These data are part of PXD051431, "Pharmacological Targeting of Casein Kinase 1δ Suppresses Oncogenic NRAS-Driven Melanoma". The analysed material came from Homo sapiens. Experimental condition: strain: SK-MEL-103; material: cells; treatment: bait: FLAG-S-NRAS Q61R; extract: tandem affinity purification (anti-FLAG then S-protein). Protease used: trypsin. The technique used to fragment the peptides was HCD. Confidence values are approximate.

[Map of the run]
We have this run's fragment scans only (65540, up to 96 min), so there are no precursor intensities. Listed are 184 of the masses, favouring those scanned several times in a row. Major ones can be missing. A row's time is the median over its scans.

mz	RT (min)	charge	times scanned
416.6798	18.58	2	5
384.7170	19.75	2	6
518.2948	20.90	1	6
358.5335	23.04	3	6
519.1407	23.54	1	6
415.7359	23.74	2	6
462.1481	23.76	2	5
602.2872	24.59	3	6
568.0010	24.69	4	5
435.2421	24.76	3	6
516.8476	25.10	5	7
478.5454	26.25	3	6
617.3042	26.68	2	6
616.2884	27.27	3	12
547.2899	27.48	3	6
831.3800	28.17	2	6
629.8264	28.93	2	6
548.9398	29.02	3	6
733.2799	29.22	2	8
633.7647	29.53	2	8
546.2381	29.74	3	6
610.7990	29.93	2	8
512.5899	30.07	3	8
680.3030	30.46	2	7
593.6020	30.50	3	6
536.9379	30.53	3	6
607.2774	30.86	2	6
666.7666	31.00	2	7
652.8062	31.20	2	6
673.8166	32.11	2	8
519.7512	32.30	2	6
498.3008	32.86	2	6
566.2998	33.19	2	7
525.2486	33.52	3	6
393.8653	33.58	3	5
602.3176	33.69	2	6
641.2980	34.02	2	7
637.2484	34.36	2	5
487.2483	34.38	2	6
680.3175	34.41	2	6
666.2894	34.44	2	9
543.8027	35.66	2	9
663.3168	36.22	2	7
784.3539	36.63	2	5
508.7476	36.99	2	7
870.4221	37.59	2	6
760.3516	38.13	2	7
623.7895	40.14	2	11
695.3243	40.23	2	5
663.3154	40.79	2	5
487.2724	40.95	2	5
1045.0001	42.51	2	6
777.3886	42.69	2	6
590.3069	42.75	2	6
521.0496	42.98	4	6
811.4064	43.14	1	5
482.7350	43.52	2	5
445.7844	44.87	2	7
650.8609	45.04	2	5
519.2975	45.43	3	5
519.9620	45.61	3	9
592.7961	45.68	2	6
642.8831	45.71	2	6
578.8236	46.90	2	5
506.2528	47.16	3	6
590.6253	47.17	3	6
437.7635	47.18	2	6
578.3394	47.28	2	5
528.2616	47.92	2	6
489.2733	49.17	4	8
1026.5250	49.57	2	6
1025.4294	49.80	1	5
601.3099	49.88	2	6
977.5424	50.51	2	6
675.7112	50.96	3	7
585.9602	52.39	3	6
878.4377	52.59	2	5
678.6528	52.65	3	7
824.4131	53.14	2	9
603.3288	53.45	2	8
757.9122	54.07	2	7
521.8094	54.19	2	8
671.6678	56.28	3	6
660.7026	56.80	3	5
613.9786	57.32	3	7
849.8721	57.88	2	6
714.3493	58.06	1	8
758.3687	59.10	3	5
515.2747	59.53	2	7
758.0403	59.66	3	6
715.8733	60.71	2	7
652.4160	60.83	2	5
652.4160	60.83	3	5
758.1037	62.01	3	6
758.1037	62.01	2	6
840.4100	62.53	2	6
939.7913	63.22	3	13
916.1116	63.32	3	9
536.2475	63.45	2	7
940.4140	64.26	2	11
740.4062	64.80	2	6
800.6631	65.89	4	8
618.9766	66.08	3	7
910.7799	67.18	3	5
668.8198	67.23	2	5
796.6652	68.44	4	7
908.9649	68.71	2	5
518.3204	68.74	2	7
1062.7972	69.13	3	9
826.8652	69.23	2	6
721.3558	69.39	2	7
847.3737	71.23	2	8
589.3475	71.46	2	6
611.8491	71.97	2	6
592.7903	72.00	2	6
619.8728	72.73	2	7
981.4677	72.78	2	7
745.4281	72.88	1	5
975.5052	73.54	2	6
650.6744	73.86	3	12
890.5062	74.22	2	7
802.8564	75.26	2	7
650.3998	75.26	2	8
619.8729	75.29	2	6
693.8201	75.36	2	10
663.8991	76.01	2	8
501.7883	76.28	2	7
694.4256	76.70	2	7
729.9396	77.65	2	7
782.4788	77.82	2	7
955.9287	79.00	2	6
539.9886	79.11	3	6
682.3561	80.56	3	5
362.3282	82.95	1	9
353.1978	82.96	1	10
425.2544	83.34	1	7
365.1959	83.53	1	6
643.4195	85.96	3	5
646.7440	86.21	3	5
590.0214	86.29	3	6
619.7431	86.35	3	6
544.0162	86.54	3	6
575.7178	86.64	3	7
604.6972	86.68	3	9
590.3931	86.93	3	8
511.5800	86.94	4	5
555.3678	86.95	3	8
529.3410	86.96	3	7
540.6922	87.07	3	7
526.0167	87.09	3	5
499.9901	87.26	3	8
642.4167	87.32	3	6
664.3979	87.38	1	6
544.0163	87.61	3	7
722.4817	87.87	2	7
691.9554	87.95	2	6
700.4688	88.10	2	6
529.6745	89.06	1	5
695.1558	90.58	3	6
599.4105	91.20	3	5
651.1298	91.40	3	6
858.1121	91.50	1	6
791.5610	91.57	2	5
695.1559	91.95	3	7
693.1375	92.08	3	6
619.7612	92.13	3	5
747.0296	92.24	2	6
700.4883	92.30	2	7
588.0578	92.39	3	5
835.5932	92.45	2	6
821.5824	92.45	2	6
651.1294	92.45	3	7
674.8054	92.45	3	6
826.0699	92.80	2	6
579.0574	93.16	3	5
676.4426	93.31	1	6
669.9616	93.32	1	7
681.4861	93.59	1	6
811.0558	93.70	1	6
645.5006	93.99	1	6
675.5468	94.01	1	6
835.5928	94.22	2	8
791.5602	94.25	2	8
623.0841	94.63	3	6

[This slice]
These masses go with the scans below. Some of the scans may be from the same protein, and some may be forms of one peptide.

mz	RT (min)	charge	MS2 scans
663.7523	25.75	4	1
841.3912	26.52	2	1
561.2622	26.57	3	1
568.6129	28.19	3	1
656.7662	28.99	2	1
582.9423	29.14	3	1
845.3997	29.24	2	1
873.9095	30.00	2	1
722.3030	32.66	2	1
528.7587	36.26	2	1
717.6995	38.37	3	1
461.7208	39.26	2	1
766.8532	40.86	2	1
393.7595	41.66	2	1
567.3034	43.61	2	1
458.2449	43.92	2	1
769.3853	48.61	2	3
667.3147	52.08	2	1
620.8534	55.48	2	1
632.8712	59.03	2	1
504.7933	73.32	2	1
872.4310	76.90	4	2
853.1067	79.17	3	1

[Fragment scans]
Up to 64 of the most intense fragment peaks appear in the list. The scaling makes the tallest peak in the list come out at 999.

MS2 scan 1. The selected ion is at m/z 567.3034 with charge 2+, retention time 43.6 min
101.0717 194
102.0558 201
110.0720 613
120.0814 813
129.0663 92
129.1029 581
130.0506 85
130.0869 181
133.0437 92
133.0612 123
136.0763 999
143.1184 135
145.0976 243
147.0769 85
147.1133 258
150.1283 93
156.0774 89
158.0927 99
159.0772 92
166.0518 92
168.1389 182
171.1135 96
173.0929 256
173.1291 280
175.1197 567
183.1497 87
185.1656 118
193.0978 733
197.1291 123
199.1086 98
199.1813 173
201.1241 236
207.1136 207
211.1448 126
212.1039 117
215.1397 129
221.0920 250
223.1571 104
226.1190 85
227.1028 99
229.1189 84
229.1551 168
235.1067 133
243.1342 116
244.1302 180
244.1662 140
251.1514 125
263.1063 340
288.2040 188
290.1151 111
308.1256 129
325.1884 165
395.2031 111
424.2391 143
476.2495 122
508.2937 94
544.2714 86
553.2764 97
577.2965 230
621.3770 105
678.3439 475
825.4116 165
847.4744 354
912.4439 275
Rank 1: TANPEILGYR
Reliability: very strong, 99%
From: Kin of IRRE-like protein 1 (KIRREL1, Q96J84)
Identified fragments: y1 175.1197 | y3 395.2031 | y4 508.2937 | y5 621.3770 | y7 847.4744 | y7^2+ 424.2391 | b2 173.0929 | y1-17 158.0927 | a2 145.0976 | imm(E) 102.0558 | imm(Y) 136.0763

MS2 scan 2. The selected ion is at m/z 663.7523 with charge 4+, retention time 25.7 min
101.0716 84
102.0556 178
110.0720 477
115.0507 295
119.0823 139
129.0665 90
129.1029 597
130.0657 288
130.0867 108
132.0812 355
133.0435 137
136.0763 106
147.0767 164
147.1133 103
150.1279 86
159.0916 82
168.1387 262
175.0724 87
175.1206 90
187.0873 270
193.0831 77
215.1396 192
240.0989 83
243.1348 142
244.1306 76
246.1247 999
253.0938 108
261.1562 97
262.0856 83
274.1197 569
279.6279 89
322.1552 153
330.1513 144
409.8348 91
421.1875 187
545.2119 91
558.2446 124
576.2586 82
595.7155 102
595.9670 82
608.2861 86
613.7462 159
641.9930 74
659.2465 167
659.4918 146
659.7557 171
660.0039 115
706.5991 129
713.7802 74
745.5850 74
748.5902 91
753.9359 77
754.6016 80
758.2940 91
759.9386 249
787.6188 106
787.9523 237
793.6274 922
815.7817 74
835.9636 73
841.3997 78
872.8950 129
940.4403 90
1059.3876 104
Rank 1: SWTC[Carbamidomethyl]DKEDDC[Carbamidomethyl]EHGEDETHC[Carbamidomethyl]NK
Reliability: very strong, 99%
From: Prolow-density lipoprotein receptor-related protein 1 (LRP1, Q07954)
Identified fragments: y1 147.1133 | y2 261.1562 | y3 421.1875 | y4 558.2446 | y4^2+ 279.6279 | y5^2+ 330.1513 | y9^2+ 545.2119 | y10^2+ 613.7462 | y12^2+ 758.2940 | y17^2+ 1059.3876 | y17^3+ 706.5991 | y18^3+ 759.9386 | y19^3+ 793.6274 | y20^4+ 641.9930 | b2 274.1197 | b20^3+ 835.9636 | y1-18 129.1029 | y1-17 130.0867 | y2-17 244.1306 | a2 246.1247 | prec-18^4+ 659.2465 | prec-17^4+ 659.4918 | internal-TC[Carbamidomethyl] 262.0856 | imm(E) 102.0556 | imm(H) 110.0720 | imm(C(cam)) 133.0435 | imm(W) 159.0916

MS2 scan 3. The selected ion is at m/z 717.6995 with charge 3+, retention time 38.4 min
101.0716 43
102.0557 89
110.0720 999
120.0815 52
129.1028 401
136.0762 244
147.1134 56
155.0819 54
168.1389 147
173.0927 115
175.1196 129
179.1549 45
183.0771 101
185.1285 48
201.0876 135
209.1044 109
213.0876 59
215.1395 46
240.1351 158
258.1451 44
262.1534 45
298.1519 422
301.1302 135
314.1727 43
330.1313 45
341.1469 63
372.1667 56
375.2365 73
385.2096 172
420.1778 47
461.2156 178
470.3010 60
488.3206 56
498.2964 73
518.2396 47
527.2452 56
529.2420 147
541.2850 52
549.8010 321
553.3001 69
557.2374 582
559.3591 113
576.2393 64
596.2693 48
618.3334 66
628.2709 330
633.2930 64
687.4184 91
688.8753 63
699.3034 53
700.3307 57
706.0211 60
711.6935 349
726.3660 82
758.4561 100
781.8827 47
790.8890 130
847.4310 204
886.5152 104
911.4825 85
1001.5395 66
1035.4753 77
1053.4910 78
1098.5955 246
Rank 1: EAEKLESEHPDQAQAILSR
Reliability: very strong, 99%
From: Spectrin beta chain, non-erythrocytic 1 (SPTBN1, Q01082)
Identified fragments: y1 175.1196 | y2 262.1534 | y3 375.2365 | y4 488.3206 | y5 559.3591 | y6 687.4184 | y7 758.4561 | y8 886.5152 | y9 1001.5395 | y10 1098.5955 | y10^2+ 549.8010 | y11^2+ 618.3334 | y13^2+ 726.3660 | y14^2+ 790.8890 | y15^2+ 847.4310 | y16^2+ 911.4825 | b2 201.0876 | b3 330.1313 | b9 1053.4910 | b9^2+ 527.2452 | b11^2+ 633.2930 | y10-17^2+ 541.2850 | y14-18^2+ 781.8827 | b2-18 183.0771 | b5-18 553.3001 | b9-18 1035.4753 | b9-18^2+ 518.2396 | a1 102.0557 | a2 173.0927 | prec-18^3+ 711.6935 | internal-AI 185.1285 | internal-PD 213.0876 | internal-EK-18 240.1351 | internal-EK 258.1451 | internal-PDQ 341.1469 | imm(Q) 101.0716 | imm(H) 110.0720

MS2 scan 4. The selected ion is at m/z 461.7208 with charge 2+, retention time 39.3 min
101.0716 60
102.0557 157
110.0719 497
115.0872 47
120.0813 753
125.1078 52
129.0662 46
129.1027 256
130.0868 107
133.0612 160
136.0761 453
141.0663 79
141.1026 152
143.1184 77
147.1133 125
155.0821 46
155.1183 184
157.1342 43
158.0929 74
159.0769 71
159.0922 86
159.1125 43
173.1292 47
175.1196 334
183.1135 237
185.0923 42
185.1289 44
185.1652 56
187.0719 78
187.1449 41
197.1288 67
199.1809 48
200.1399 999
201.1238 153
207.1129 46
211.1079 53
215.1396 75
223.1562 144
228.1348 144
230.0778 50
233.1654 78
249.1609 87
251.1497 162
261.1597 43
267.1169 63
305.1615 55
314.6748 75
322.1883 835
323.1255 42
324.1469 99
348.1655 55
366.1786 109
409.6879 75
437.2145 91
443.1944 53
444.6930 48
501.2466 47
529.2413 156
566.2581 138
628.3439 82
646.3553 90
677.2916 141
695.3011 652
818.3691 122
Rank 1: NIEEDFR
Reliability: very strong, 99%
From: Alpha-actinin-1 (ACTN1, P12814) (or a close relative)
Identified fragments: y1 175.1196 | y2 322.1883 | y3 437.2145 | y4 566.2581 | y5 695.3011 | b2 228.1348 | y1-17 158.0929 | y2-17 305.1615 | y5-18 677.2916 | b2-17 211.1079 | a2 200.1399 | imm(E) 102.0557 | imm(F) 120.0813

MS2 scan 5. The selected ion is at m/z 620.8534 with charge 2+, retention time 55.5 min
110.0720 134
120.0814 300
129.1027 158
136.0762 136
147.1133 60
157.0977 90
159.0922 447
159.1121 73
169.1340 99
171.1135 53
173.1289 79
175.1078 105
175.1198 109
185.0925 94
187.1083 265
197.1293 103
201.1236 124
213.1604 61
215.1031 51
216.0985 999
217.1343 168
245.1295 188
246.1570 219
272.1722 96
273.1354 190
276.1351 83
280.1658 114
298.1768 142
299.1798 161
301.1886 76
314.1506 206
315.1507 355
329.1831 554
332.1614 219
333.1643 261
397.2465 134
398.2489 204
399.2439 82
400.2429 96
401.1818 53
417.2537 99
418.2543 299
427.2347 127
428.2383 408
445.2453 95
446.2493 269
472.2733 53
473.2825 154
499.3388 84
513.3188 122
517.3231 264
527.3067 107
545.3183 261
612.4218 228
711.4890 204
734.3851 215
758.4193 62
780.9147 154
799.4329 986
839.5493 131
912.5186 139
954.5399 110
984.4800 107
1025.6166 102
Rank 1: TNIIPVIEDAR
Reliability: very strong, 98%
From: rRNA 2'-O-methyltransferase fibrillarin (FBL, P22087) (or a close relative)
Identified fragments: y1 175.1198 | y2 246.1570 | y7 799.4329 | y8 912.5186 | b2 216.0985 | b3 329.1831 | a3 301.1886

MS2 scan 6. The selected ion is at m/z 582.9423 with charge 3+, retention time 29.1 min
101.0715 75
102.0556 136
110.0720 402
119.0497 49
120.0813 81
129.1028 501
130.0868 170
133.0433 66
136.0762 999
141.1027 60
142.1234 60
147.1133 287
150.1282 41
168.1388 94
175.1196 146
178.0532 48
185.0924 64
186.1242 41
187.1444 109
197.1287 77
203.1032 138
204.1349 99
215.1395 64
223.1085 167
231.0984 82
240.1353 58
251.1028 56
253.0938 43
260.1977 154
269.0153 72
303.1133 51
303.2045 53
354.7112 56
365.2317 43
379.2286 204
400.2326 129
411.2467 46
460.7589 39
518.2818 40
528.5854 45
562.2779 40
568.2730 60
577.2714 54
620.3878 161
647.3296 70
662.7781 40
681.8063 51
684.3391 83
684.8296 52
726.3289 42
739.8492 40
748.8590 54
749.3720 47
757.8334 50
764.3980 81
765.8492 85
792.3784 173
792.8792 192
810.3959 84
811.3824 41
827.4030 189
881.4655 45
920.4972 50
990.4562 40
Rank 1: YSEKEDK[Carbamidomethyl]YEEEIK
Reliability: very weak, 25%
Not ruled out: YSEK[Carbamidomethyl]EDKYEEEIK [very weak, 20%]; YSEKE[Carbamidomethyl]DKYEEEIK [very weak, 15%]; YSEKED[Carbamidomethyl]KYEEEIK [very weak, 10%]
From: Tropomyosin alpha-4 chain (TPM4, P67936), if the peptide is right
Identified fragments for the leading candidate: y1 147.1133 | y2 260.1977 | y4 518.2818 | y5 647.3296 | y6 810.3959 | y10^2+ 684.3391 | y11^2+ 748.8590 | y12^2+ 792.3784 | y12^3+ 528.5854 | b2 251.1028 | y1-18 129.1028 | y1-17 130.0868 | y11-18^2+ 739.8492 | a2 223.1085 | prec-17^3+ 577.2714 | imm(E) 102.0556 | imm(Y) 136.0762 | y12^2+ 13C 792.8792

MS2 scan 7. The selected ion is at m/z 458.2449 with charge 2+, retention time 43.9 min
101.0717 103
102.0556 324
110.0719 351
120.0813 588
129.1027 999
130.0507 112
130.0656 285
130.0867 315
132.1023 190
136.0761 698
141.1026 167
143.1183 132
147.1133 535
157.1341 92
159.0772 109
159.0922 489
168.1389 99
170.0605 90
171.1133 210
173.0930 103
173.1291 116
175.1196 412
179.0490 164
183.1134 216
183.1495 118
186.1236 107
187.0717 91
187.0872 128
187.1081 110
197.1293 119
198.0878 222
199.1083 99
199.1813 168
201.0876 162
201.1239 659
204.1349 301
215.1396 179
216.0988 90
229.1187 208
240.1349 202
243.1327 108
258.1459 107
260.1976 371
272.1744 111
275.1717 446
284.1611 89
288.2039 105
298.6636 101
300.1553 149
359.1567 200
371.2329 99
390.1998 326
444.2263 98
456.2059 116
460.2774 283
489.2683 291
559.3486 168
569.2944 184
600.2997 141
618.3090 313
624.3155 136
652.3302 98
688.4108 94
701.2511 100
Rank 1: KDDPLTNL
Reliability: weak, 60%
From: Alpha-actinin-1 (ACTN1, P12814), if the peptide is right
Identified fragments: y1 132.1023 | y4 460.2774 | b3 359.1567 | b4 456.2059 | b5 569.2944 | y2-17 229.1187 | b6-18 652.3302

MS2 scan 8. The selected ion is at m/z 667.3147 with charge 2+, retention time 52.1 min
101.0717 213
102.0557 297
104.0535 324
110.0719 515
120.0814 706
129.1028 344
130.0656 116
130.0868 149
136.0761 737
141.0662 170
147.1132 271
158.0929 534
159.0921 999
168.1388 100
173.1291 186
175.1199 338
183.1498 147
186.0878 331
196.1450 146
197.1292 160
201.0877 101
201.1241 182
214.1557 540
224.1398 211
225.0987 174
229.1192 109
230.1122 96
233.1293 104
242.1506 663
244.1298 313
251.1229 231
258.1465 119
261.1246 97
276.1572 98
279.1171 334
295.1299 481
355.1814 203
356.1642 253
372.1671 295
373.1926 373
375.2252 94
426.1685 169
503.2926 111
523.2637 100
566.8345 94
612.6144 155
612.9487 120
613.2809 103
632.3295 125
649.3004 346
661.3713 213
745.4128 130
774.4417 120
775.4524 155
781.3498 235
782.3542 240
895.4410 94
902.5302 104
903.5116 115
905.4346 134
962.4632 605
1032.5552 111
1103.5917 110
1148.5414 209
Rank 1: NAWGC[Carbamidomethyl]LEQVEK
Reliability: very strong, 99%
From: Alpha-actinin-1 (ACTN1, P12814)
Identified fragments: y1 147.1132 | y2 276.1572 | y3 375.2252 | y5 632.3295 | y6 745.4128 | y7 905.4346 | y8 962.4632 | y9 1148.5414 | b2 186.0878 | b3 372.1671 | y1-18 129.1028 | y1-17 130.0868 | y2-18 258.1465 | a2 158.0929 | imm(Q) 101.0717 | imm(E) 102.0557 | imm(W) 159.0921

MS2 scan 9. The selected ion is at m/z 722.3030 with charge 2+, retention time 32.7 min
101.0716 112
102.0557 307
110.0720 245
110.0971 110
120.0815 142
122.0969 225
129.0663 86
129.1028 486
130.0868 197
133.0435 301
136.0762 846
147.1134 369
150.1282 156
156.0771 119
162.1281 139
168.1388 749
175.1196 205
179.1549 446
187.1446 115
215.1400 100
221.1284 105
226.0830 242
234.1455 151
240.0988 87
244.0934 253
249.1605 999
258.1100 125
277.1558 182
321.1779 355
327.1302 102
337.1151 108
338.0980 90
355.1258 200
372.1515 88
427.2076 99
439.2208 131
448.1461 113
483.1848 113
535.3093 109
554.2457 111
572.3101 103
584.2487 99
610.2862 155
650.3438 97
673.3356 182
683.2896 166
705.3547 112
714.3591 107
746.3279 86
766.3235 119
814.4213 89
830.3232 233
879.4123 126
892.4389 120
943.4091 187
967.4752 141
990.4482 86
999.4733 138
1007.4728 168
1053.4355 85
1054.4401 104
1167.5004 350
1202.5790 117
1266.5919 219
Rank 1: ENEQLM[Oxidation]EDYEK
Reliability: very strong, 99%
From: Alpha-actinin-1 (ACTN1, P12814)
Identified fragments: y1 147.1134 | y3 439.2208 | y4 554.2457 | y5 683.2896 | y6 830.3232 | y7 943.4091 | b2 244.0934 | y1-18 129.1028 | y1-17 130.0868 | y6-64 766.3235 | y7-64 879.4123 | y8-64 1007.4728 | y8-17 1054.4401 | b2-18 226.0830 | b3-18 355.1258 | b4-18 483.1848 | a1 102.0557 | internal-NEQ 372.1515 | imm(Q) 101.0716 | imm(Y) 136.0762

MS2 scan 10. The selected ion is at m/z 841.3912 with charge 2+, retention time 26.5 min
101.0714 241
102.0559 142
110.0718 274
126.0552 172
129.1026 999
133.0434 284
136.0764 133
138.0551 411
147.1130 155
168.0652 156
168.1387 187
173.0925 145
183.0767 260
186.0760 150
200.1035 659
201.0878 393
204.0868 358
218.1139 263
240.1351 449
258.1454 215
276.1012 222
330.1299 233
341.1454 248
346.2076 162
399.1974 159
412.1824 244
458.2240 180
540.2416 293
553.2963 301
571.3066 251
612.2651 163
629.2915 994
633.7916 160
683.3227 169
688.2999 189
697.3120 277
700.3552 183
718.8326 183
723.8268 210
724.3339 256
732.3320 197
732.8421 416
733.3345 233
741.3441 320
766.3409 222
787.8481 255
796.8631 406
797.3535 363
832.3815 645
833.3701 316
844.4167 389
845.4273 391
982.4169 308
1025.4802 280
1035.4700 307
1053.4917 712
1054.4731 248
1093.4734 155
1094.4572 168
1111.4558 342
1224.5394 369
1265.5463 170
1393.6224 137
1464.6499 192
Relative to scan 3, this peptide measures about 469.31 Da lighter. The peaks in common include scan 3's b2, b3 and b9. Shifted by that mass: that scan's y6 to 218.1139 (y2 here), y10 to 629.2915 (y6 here).
Rank 1: EAEKLESEHPDQAQA
Reliability: very strong, 99%
From: Spectrin beta chain, non-erythrocytic 1 (SPTBN1, Q01082)
Identified fragments: y2 218.1139 | y6 629.2915 | y7 766.3409 | y9 982.4169 | y10 1111.4558 | y11 1224.5394 | y13^2+ 741.3441 | b2 201.0878 | b3 330.1299 | b4 458.2240 | b5 571.3066 | b6 700.3552 | b9 1053.4917 | b11 1265.5463 | b12 1393.6224 | b12^2+ 697.3120 | b13 1464.6499 | b13^2+ 732.8421 | b14^2+ 796.8631 | y2-18 200.1035 | y4-18 399.1974 | y6-17 612.2651 | y10-18 1093.4734 | y10-17 1094.4572 | y13-18^2+ 732.3320 | b2-18 183.0767 | b5-18 553.2963 | b6-17 683.3227 | b9-18 1035.4700 | b12-18^2+ 688.2999 | b13-18^2+ 723.8268 | b13-17^2+ 724.3339 | b14-18^2+ 787.8481 | a1 102.0559 | a2 173.0925 | prec-18^2+ 832.3815 | internal-EK-18 240.1351 | internal-EK 258.1454 | internal-PDQ 341.1454 | internal-PDQA 412.1824 | internal-PDQAQ 540.2416 | imm(Q) 101.0714 | imm(H) 110.0718

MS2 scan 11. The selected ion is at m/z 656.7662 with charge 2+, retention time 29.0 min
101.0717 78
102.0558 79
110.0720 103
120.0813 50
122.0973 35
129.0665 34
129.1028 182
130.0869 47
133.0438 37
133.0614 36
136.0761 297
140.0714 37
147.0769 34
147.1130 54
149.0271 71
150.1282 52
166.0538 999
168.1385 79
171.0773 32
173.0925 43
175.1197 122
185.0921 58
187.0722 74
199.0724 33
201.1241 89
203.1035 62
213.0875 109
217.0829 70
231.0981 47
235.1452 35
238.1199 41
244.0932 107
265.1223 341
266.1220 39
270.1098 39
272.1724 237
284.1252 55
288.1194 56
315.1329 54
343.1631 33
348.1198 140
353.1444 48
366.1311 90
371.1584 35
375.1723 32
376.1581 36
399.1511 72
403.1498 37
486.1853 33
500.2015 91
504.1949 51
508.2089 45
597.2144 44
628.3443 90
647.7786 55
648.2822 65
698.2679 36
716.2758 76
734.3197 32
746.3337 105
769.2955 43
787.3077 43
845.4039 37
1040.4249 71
Rank 1: ETADTDTADQVM[Oxidation]
Reliability: moderate, 80%
From: Alpha-actinin-1 (ACTN1, P12814), if the peptide is right
Identified fragments: y1 166.0538 | y2 265.1223 | y4 508.2089 | b2 231.0981 | y2-64 201.1241 | y3-18 375.1723 | y3-17 376.1581 | b2-18 213.0875 | b3-18 284.1252 | b4-18 399.1511 | b5-18 500.2015 | b7-18 716.2758 | b8-18 787.3077 | a1 102.0558 | a2 203.1035 | internal-TAD-18 270.1098 | internal-TAD 288.1194 | internal-DQV 343.1631 | imm(Q) 101.0717

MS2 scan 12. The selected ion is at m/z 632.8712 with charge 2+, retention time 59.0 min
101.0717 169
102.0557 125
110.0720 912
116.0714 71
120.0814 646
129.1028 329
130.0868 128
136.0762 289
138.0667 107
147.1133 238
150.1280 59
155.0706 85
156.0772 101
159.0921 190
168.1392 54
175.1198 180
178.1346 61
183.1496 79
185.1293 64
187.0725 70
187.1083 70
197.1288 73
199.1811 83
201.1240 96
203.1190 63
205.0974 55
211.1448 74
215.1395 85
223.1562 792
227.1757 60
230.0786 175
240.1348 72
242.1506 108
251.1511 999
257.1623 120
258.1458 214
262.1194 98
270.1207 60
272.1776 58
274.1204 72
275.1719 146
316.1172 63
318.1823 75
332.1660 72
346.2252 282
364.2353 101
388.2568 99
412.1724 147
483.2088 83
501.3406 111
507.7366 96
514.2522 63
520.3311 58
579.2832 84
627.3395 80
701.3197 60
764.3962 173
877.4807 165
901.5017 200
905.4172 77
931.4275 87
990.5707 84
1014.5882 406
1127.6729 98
Rank 1: HLLGVEDLLQK
Reliability: very strong, 99%
From: Spectrin beta chain, non-erythrocytic 1 (SPTBN1, Q01082)
Identified fragments: y1 147.1133 | y2 275.1719 | y3 388.2568 | y4 501.3406 | y8 901.5017 | y9 1014.5882 | y10 1127.6729 | b2 251.1511 | b3 364.2353 | b5 520.3311 | b7 764.3962 | b8 877.4807 | b9 990.5707 | y1-18 129.1028 | y1-17 130.0868 | y2-18 257.1623 | y2-17 258.1458 | b3-18 346.2252 | a2 223.1562 | internal-LL-28 199.1811 | internal-LL 227.1757 | internal-LQ 242.1506 | imm(Q) 101.0717 | imm(E) 102.0557 | imm(H) 110.0720

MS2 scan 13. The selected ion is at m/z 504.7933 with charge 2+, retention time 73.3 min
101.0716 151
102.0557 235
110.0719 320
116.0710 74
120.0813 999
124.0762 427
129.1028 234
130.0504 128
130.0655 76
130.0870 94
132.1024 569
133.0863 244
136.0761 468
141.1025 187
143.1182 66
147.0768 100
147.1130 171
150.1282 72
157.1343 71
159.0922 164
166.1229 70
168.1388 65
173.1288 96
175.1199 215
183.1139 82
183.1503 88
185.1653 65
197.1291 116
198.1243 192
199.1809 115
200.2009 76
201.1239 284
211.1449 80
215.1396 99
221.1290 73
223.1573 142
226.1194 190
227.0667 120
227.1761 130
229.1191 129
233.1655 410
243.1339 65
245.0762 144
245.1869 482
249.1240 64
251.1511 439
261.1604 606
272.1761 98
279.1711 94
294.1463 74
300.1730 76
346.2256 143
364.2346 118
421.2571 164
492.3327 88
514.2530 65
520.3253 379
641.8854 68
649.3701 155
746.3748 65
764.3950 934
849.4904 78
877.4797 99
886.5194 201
Relative to scan 12, the neutral mass is about 256.16 Da lighter. Shared peaks include that scan's b2, b3, b5, b7 and b8. Shifted by that mass: that scan's y3 to 132.1024 (y1 here), y4 to 245.1869 (y2 here).
Rank 1: HLLGVEDLL
Reliability: very strong, 99%
From: Spectrin beta chain, non-erythrocytic 1 (SPTBN1, Q01082)
Identified fragments: y1 132.1024 | y2 245.1869 | b2 251.1511 | b3 364.2346 | b4 421.2571 | b5 520.3253 | b6 649.3701 | b7 764.3950 | b8 877.4797 | y2-18 227.1761 | b3-18 346.2256 | a2 223.1573 | a5 492.3327 | a8 849.4904 | imm(E) 102.0557 | imm(H) 110.0719

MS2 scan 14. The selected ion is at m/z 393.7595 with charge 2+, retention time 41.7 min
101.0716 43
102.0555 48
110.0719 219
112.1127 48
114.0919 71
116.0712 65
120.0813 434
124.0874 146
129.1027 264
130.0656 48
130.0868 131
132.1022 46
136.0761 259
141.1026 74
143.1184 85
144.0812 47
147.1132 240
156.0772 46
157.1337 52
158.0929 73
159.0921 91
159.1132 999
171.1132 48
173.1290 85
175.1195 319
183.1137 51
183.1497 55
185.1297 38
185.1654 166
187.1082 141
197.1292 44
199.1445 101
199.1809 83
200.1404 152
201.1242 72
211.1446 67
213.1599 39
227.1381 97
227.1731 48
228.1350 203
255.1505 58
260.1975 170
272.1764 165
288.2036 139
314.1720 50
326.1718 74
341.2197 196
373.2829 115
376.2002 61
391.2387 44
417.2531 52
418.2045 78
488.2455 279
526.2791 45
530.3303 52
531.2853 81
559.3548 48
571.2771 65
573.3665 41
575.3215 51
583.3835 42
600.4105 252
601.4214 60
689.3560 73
Rank 1: SVNILLK
Reliability: strong, 95%
From: Spectrin beta chain, non-erythrocytic 1 (SPTBN1, Q01082) (or a close relative)
Identified fragments: y1 147.1132 | y2 260.1975 | y3 373.2829 | y5 600.4105 | b2 187.1082 | y1-18 129.1027 | y1-17 130.0868 | y5-17 583.3835 | a2 159.1132 | internal-NIL 341.2197

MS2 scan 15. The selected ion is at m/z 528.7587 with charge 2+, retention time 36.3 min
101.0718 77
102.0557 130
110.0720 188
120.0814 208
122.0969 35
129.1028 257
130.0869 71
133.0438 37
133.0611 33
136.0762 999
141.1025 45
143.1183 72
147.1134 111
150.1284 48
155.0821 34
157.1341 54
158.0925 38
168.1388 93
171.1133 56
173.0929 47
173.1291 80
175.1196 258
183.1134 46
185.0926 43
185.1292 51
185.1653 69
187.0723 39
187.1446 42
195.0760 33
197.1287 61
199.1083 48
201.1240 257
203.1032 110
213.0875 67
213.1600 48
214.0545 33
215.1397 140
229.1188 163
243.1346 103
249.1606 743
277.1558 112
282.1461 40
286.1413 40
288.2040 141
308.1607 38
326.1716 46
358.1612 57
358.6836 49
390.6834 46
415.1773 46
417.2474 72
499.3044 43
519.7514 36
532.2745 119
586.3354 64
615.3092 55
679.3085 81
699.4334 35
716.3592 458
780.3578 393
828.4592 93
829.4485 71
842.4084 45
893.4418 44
Rank 1: YITM[Oxidation]DELR
Reliability: very strong, 99%
From: Alpha-actinin-1 (ACTN1, P12814)
Identified fragments: y1 175.1196 | y2 288.2040 | y3 417.2474 | y4 532.2745 | y5 679.3085 | y6 780.3578 | y6^2+ 390.6834 | y7 893.4418 | b2 277.1558 | y1-17 158.0925 | y5-64 615.3092 | y6-64 716.3592 | y6-64^2+ 358.6836 | y7-64 829.4485 | a2 249.1606 | prec-18^2+ 519.7514 | internal-IT-28 187.1446 | internal-IT-18 197.1287 | internal-IT 215.1397 | internal-EL 243.1346 | internal-DEL 358.1612 | imm(E) 102.0557 | imm(Y) 136.0762

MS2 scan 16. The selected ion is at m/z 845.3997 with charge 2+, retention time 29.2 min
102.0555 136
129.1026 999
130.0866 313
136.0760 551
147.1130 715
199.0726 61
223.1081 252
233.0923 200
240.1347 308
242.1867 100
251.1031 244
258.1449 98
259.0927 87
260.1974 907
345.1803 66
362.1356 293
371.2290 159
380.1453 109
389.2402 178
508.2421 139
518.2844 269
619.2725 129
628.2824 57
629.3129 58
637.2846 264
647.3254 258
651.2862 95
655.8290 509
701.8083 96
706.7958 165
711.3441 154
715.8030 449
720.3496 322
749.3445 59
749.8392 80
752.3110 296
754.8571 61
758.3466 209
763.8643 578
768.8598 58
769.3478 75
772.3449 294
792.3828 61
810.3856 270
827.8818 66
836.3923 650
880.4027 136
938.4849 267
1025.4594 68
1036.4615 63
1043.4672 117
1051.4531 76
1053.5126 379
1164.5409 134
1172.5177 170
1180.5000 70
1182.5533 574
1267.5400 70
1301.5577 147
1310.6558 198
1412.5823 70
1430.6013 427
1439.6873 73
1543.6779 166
Rank 1: YSEKEDKYEEEIK
Reliability: very strong, 99%
From: Tropomyosin alpha-4 chain (TPM4, P67936)
Identified fragments: y1 147.1130 | y2 260.1974 | y3 389.2402 | y4 518.2844 | y5 647.3254 | y6 810.3856 | y7 938.4849 | y8 1053.5126 | y9 1182.5533 | y10 1310.6558 | y10^2+ 655.8290 | y11 1439.6873 | y11^2+ 720.3496 | y12^2+ 763.8643 | b2 251.1031 | b3 380.1453 | b4 508.2421 | b5 637.2846 | b6 752.3110 | b7 880.4027 | b8 1043.4672 | b9 1172.5177 | b10 1301.5577 | b10^2+ 651.2862 | b11 1430.6013 | b11^2+ 715.8030 | b12 1543.6779 | b12^2+ 772.3449 | y1-18 129.1026 | y1-17 130.0866 | y2-18 242.1867 | y3-18 371.2290 | y5-18 629.3129 | y6-18 792.3828 | y9-18 1164.5409 | y11-18^2+ 711.3441 | y12-18^2+ 754.8571 | b2-18 233.0923 | b3-18 362.1356 | b5-18 619.2725 | b8-18 1025.4594 | b11-18 1412.5823 | b11-18^2+ 706.7958 | a2 223.1081 | prec-18^2+ 836.3923 | internal-EK-18 240.1347 | internal-EK 258.1449 | internal-EE 259.0927 | internal-SEK 345.1803 | imm(E) 102.0555 | imm(Y) 136.0760

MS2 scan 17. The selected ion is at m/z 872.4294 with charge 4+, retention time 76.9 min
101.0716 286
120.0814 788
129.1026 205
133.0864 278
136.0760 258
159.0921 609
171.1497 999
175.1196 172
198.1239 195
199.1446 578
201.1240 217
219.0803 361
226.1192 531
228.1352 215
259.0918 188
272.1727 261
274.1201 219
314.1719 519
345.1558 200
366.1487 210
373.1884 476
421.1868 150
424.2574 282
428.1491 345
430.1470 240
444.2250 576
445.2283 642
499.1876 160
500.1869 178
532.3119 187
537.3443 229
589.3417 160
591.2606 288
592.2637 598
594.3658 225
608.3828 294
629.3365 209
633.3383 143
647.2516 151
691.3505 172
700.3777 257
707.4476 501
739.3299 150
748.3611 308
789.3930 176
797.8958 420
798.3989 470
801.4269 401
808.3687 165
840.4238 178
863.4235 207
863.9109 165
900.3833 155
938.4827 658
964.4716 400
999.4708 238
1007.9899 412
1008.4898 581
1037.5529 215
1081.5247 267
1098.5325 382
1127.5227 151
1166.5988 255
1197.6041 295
Rank 1: VVDISKDDPEVQFSWFVDDVEVHTAQTQPR
Reliability: very strong, 99%
Identified fragments: y1 175.1196 | y2 272.1727 | y5 629.3365 | y6 700.3777 | y7 801.4269 | y8 938.4827 | y9 1037.5529 | y10 1166.5988 | y11^2+ 633.3383 | y13^2+ 748.3611 | y14^2+ 797.8958 | y16^2+ 964.4716 | y17^2+ 1007.9899 | y18^2+ 1081.5247 | b2 199.1446 | b3 314.1719 | b10 1098.5325 | b11 1197.6041 | y14-17^2+ 789.3930 | y17-17^2+ 999.4708 | a2 171.1497 | internal-QP-28 198.1239 | internal-IS 201.1240 | internal-QP 226.1192 | internal-VQ 228.1352 | internal-SW 274.1201 | internal-FSW 421.1868 | imm(Q) 101.0716 | imm(F) 120.0814 | imm(W) 159.0921 | y14^2+ 13C 798.3989 | y17^2+ 13C 1008.4898

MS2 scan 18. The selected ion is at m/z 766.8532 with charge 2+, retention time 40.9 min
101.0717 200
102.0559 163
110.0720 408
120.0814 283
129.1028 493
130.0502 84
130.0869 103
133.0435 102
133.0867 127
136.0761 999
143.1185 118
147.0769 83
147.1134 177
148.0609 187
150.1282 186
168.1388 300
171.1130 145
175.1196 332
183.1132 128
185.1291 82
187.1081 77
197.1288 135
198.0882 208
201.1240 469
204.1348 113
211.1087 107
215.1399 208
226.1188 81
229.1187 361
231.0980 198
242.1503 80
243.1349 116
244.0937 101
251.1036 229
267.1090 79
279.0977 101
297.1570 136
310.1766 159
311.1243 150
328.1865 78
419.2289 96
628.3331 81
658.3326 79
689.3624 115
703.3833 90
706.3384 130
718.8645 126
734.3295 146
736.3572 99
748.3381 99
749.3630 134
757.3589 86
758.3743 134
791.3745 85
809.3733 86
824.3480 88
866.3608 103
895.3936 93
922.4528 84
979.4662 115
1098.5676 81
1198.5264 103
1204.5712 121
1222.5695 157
Rank 1: EVVAGSHELGQDYE
Reliability: very strong, 99%
From: Spectrin beta chain, non-erythrocytic 1 (SPTBN1, Q01082)
Identified fragments: y1 148.0609 | y2 311.1243 | b2 229.1187 | b3 328.1865 | b8 809.3733 | b9 922.4528 | b10 979.4662 | b12 1222.5695 | y1-18 130.0502 | b2-18 211.1087 | b3-18 310.1766 | b8-18 791.3745 | b12-18 1204.5712 | a1 102.0559 | a2 201.1240 | imm(Q) 101.0717 | imm(H) 110.0720 | imm(Y) 136.0761

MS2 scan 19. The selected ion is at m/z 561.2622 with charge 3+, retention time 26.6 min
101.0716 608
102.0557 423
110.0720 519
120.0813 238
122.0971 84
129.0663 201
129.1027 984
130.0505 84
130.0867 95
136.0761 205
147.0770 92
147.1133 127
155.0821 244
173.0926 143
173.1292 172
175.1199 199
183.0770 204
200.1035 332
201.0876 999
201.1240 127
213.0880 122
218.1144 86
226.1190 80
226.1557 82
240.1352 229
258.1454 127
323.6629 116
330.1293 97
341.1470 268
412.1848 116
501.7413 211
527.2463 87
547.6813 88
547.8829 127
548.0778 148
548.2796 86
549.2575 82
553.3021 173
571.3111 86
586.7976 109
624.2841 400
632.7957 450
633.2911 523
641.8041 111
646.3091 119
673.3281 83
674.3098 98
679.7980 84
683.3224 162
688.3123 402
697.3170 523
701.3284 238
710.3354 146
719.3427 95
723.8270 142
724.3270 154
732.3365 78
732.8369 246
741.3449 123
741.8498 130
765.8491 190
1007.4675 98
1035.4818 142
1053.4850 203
Same neutral mass as scan 10, at another charge and at about the same time. Shared peaks include scan 10's b2, b3, b5, b9, b12^2+, b13^2+, y2 and y13^2+.
Rank 1: EAEKLESEHPDQAQA
Reliability: very strong, 99%
From: Spectrin beta chain, non-erythrocytic 1 (SPTBN1, Q01082)
Identified fragments: y2 218.1144 | y13^2+ 741.3449 | b2 201.0876 | b3 330.1293 | b5 571.3111 | b9 1053.4850 | b9^2+ 527.2463 | b11^2+ 633.2911 | b12^2+ 697.3170 | b13^2+ 732.8369 | y2-18 200.1035 | y13-18^2+ 732.3365 | b2-18 183.0770 | b5-18 553.3021 | b6-17 683.3224 | b9-18 1035.4818 | b11-18^2+ 624.2841 | b12-18^2+ 688.3123 | b13-18^2+ 723.8270 | b13-17^2+ 724.3270 | a1 102.0557 | a2 173.0926 | internal-PD 213.0880 | internal-EK-18 240.1352 | internal-EK 258.1454 | internal-PDQ 341.1470 | internal-PDQA 412.1848 | imm(Q) 101.0716 | imm(H) 110.0720 | y13^2+ 13C 741.8498

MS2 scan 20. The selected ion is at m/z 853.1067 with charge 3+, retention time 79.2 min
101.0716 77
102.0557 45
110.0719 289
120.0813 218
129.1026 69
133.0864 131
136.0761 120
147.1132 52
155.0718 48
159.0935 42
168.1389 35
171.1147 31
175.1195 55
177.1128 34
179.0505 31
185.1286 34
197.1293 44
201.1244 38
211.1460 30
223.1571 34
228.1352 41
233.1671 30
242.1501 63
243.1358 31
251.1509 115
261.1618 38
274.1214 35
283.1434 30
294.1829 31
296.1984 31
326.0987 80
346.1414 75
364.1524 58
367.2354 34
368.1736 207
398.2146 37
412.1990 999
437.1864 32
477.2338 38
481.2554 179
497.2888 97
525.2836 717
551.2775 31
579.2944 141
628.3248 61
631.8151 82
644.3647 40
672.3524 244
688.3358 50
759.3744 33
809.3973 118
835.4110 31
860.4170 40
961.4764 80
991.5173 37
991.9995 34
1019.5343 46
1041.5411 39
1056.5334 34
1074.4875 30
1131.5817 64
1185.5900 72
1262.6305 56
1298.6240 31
Rank 1: DTFIVHTIEEIQGLTTAHEQFK
Reliability: very strong, 99%
From: Alpha-actinin-1 (ACTN1, P12814)
Identified fragments: y1 147.1132 | y2 294.1829 | y4 551.2775 | y5 688.3358 | y6 759.3744 | y7 860.4170 | y8 961.4764 | y10 1131.5817 | y17^2+ 991.5173 | b3 364.1524 | b4 477.2338 | b9 1056.5334 | b10 1185.5900 | y1-18 129.1026 | b3-18 346.1414 | internal-FIVH 497.2888 | imm(Q) 101.0716 | imm(E) 102.0557 | imm(H) 110.0719 | imm(F) 120.0813

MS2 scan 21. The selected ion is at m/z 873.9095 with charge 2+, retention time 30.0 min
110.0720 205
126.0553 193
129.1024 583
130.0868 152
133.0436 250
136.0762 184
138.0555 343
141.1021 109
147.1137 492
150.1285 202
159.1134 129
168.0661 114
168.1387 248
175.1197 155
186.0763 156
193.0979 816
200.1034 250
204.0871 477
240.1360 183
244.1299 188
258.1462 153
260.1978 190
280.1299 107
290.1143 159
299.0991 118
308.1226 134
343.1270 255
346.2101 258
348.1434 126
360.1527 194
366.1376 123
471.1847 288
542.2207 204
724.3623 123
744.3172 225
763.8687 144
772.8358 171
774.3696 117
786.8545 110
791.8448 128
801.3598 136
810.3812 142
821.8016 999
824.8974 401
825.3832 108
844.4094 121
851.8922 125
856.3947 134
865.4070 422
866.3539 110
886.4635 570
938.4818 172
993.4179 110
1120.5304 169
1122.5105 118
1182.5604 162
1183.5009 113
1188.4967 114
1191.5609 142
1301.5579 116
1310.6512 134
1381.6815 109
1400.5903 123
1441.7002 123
Relative to scan 16, this peptide measures about 57.02 Da heavier. Recurring here: that scan's y1, y2, y6, y7, y9, y10 and y12^2+. Shifted by that mass, divided by the ion's charge: that scan's b2 to 308.1226, b11^2+ to 744.3172.
Rank 1: [Carbamidomethyl]-YSEKEDKYEEEIK
Reliability: strong, 85%
From: Tropomyosin alpha-4 chain (TPM4, P67936)
Identified fragments: y1 147.1137 | y2 260.1978 | y6 810.3812 | y7 938.4818 | y9 1182.5604 | y10 1310.6512 | y12^2+ 763.8687 | b2 308.1226 | b11^2+ 744.3172 | y1-18 129.1024 | y1-17 130.0868 | b2-18 290.1143 | b12-18^2+ 791.8448 | a1 193.0979 | a2 280.1299 | prec-17^2+ 865.4070 | imm(Y) 136.0762

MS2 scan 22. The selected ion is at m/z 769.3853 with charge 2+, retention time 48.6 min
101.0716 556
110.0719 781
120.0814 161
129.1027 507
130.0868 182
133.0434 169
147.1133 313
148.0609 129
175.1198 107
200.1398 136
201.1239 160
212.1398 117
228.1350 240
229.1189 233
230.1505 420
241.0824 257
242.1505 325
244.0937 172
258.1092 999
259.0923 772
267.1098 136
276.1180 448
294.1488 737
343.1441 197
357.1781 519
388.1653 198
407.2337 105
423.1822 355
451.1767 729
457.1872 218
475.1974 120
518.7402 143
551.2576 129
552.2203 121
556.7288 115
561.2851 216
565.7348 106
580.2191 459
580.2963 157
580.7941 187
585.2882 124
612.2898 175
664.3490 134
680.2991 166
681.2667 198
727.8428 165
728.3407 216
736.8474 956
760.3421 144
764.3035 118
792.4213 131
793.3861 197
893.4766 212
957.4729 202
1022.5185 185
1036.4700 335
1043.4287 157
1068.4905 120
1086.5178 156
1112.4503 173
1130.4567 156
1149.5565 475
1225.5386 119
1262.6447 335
Rank 1: IDQLEGDHQLIQE
Reliability: very strong, 98%
From: Alpha-actinin-1 (ACTN1, P12814)
Identified fragments: y1 148.0609 | y2 276.1180 | y9 1068.4905 | b2 229.1189 | b3 357.1781 | b9 1036.4700 | b9^2+ 518.7402 | b10 1149.5565 | b11 1262.6447 | y2-18 258.1092 | y2-17 259.0923 | a2 201.1239 | imm(Q) 101.0716 | imm(H) 110.0719

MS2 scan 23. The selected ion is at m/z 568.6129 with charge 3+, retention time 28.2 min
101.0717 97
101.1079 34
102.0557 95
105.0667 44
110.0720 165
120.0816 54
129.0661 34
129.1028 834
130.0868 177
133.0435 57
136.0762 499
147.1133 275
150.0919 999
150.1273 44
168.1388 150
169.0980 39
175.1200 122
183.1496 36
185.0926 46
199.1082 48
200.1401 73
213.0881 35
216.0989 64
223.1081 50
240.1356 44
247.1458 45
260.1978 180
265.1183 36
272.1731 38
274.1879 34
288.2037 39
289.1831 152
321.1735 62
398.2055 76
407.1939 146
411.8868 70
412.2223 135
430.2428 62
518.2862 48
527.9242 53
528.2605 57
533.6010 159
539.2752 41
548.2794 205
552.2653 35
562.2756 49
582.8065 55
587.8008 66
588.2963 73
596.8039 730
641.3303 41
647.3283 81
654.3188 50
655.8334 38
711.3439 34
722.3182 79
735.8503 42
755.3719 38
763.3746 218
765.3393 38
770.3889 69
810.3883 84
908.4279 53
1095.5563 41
Rank 1: YSE[Methyl]KEDKYEEEIK
Reliability: very weak, 20%
Not ruled out: YSEKED[Methyl]KYEEEIK [very weak, 5%]
From: Tropomyosin alpha-4 chain (TPM4, P67936), if the peptide is right
Identified fragments for the leading candidate: y1 147.1133 | y2 260.1978 | y4 518.2862 | y5 647.3283 | y6 810.3883 | y10^2+ 655.8334 | y1-18 129.1028 | y1-17 130.0868 | a2 223.1081 | imm(K) 101.1079 | imm(E) 102.0557 | imm(Y) 136.0762

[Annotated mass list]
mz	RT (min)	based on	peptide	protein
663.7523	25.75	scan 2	SWTC[Carbamidomethyl]DKEDDC[Carbamidomethyl]EHGEDETHC[Carbamidomethyl]NK	LRP1
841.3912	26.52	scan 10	EAEKLESEHPDQAQA	SPTBN1
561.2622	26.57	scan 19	EAEKLESEHPDQAQA	SPTBN1
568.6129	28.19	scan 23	YSE[Methyl]KEDKYEEEIK (only a guess)	TPM4, if the peptide is right
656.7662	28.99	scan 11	ETADTDTADQVM[Oxidation] (uncertain)	ACTN1, if the peptide is right
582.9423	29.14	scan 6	YSEKEDK[Carbamidomethyl]YEEEIK (only a guess)	TPM4, if the peptide is right
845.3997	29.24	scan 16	YSEKEDKYEEEIK	TPM4
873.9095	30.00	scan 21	[Carbamidomethyl]-YSEKEDKYEEEIK	TPM4
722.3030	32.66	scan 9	ENEQLM[Oxidation]EDYEK	ACTN1
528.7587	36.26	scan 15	YITM[Oxidation]DELR	ACTN1
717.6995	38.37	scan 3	EAEKLESEHPDQAQAILSR	SPTBN1
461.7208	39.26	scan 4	NIEEDFR	ACTN1 (or a close relative)
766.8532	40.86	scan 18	EVVAGSHELGQDYE	SPTBN1
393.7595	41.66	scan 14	SVNILLK	SPTBN1 (or a close relative)
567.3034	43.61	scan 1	TANPEILGYR	KIRREL1
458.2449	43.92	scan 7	KDDPLTNL (uncertain)	ACTN1, if the peptide is right
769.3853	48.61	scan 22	IDQLEGDHQLIQE	ACTN1
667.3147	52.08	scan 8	NAWGC[Carbamidomethyl]LEQVEK	ACTN1
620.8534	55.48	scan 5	TNIIPVIEDAR	FBL (or a close relative)
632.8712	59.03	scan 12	HLLGVEDLLQK	SPTBN1
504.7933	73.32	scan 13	HLLGVEDLL	SPTBN1
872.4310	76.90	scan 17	VVDISKDDPEVQFSWFVDDVEVHTAQTQPR	-
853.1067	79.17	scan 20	DTFIVHTIEEIQGLTTAHEQFK	ACTN1

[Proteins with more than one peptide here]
- Scans 3, 10, 12, 13, 14, 18 and 19: 6 peptides of Spectrin beta chain, non-erythrocytic 1 (SPTBN1, Q01082). These scans cover residues 559-569, 1018-1036, 1414-1420 and 1718-1731 of its 2364 residues. 1 of the peptides could also come from a close relative.
- Scans 4, 8, 9, 15, 20 and 22: 6 peptides of Alpha-actinin-1 (ACTN1, P12814). These scans cover residues 54-60, 271-281, 366-376, 534-555, 685-697 and 842-849 of its 892 residues. 1 of the peptides could also come from a close relative. Scans 7 and 11 may belong here too.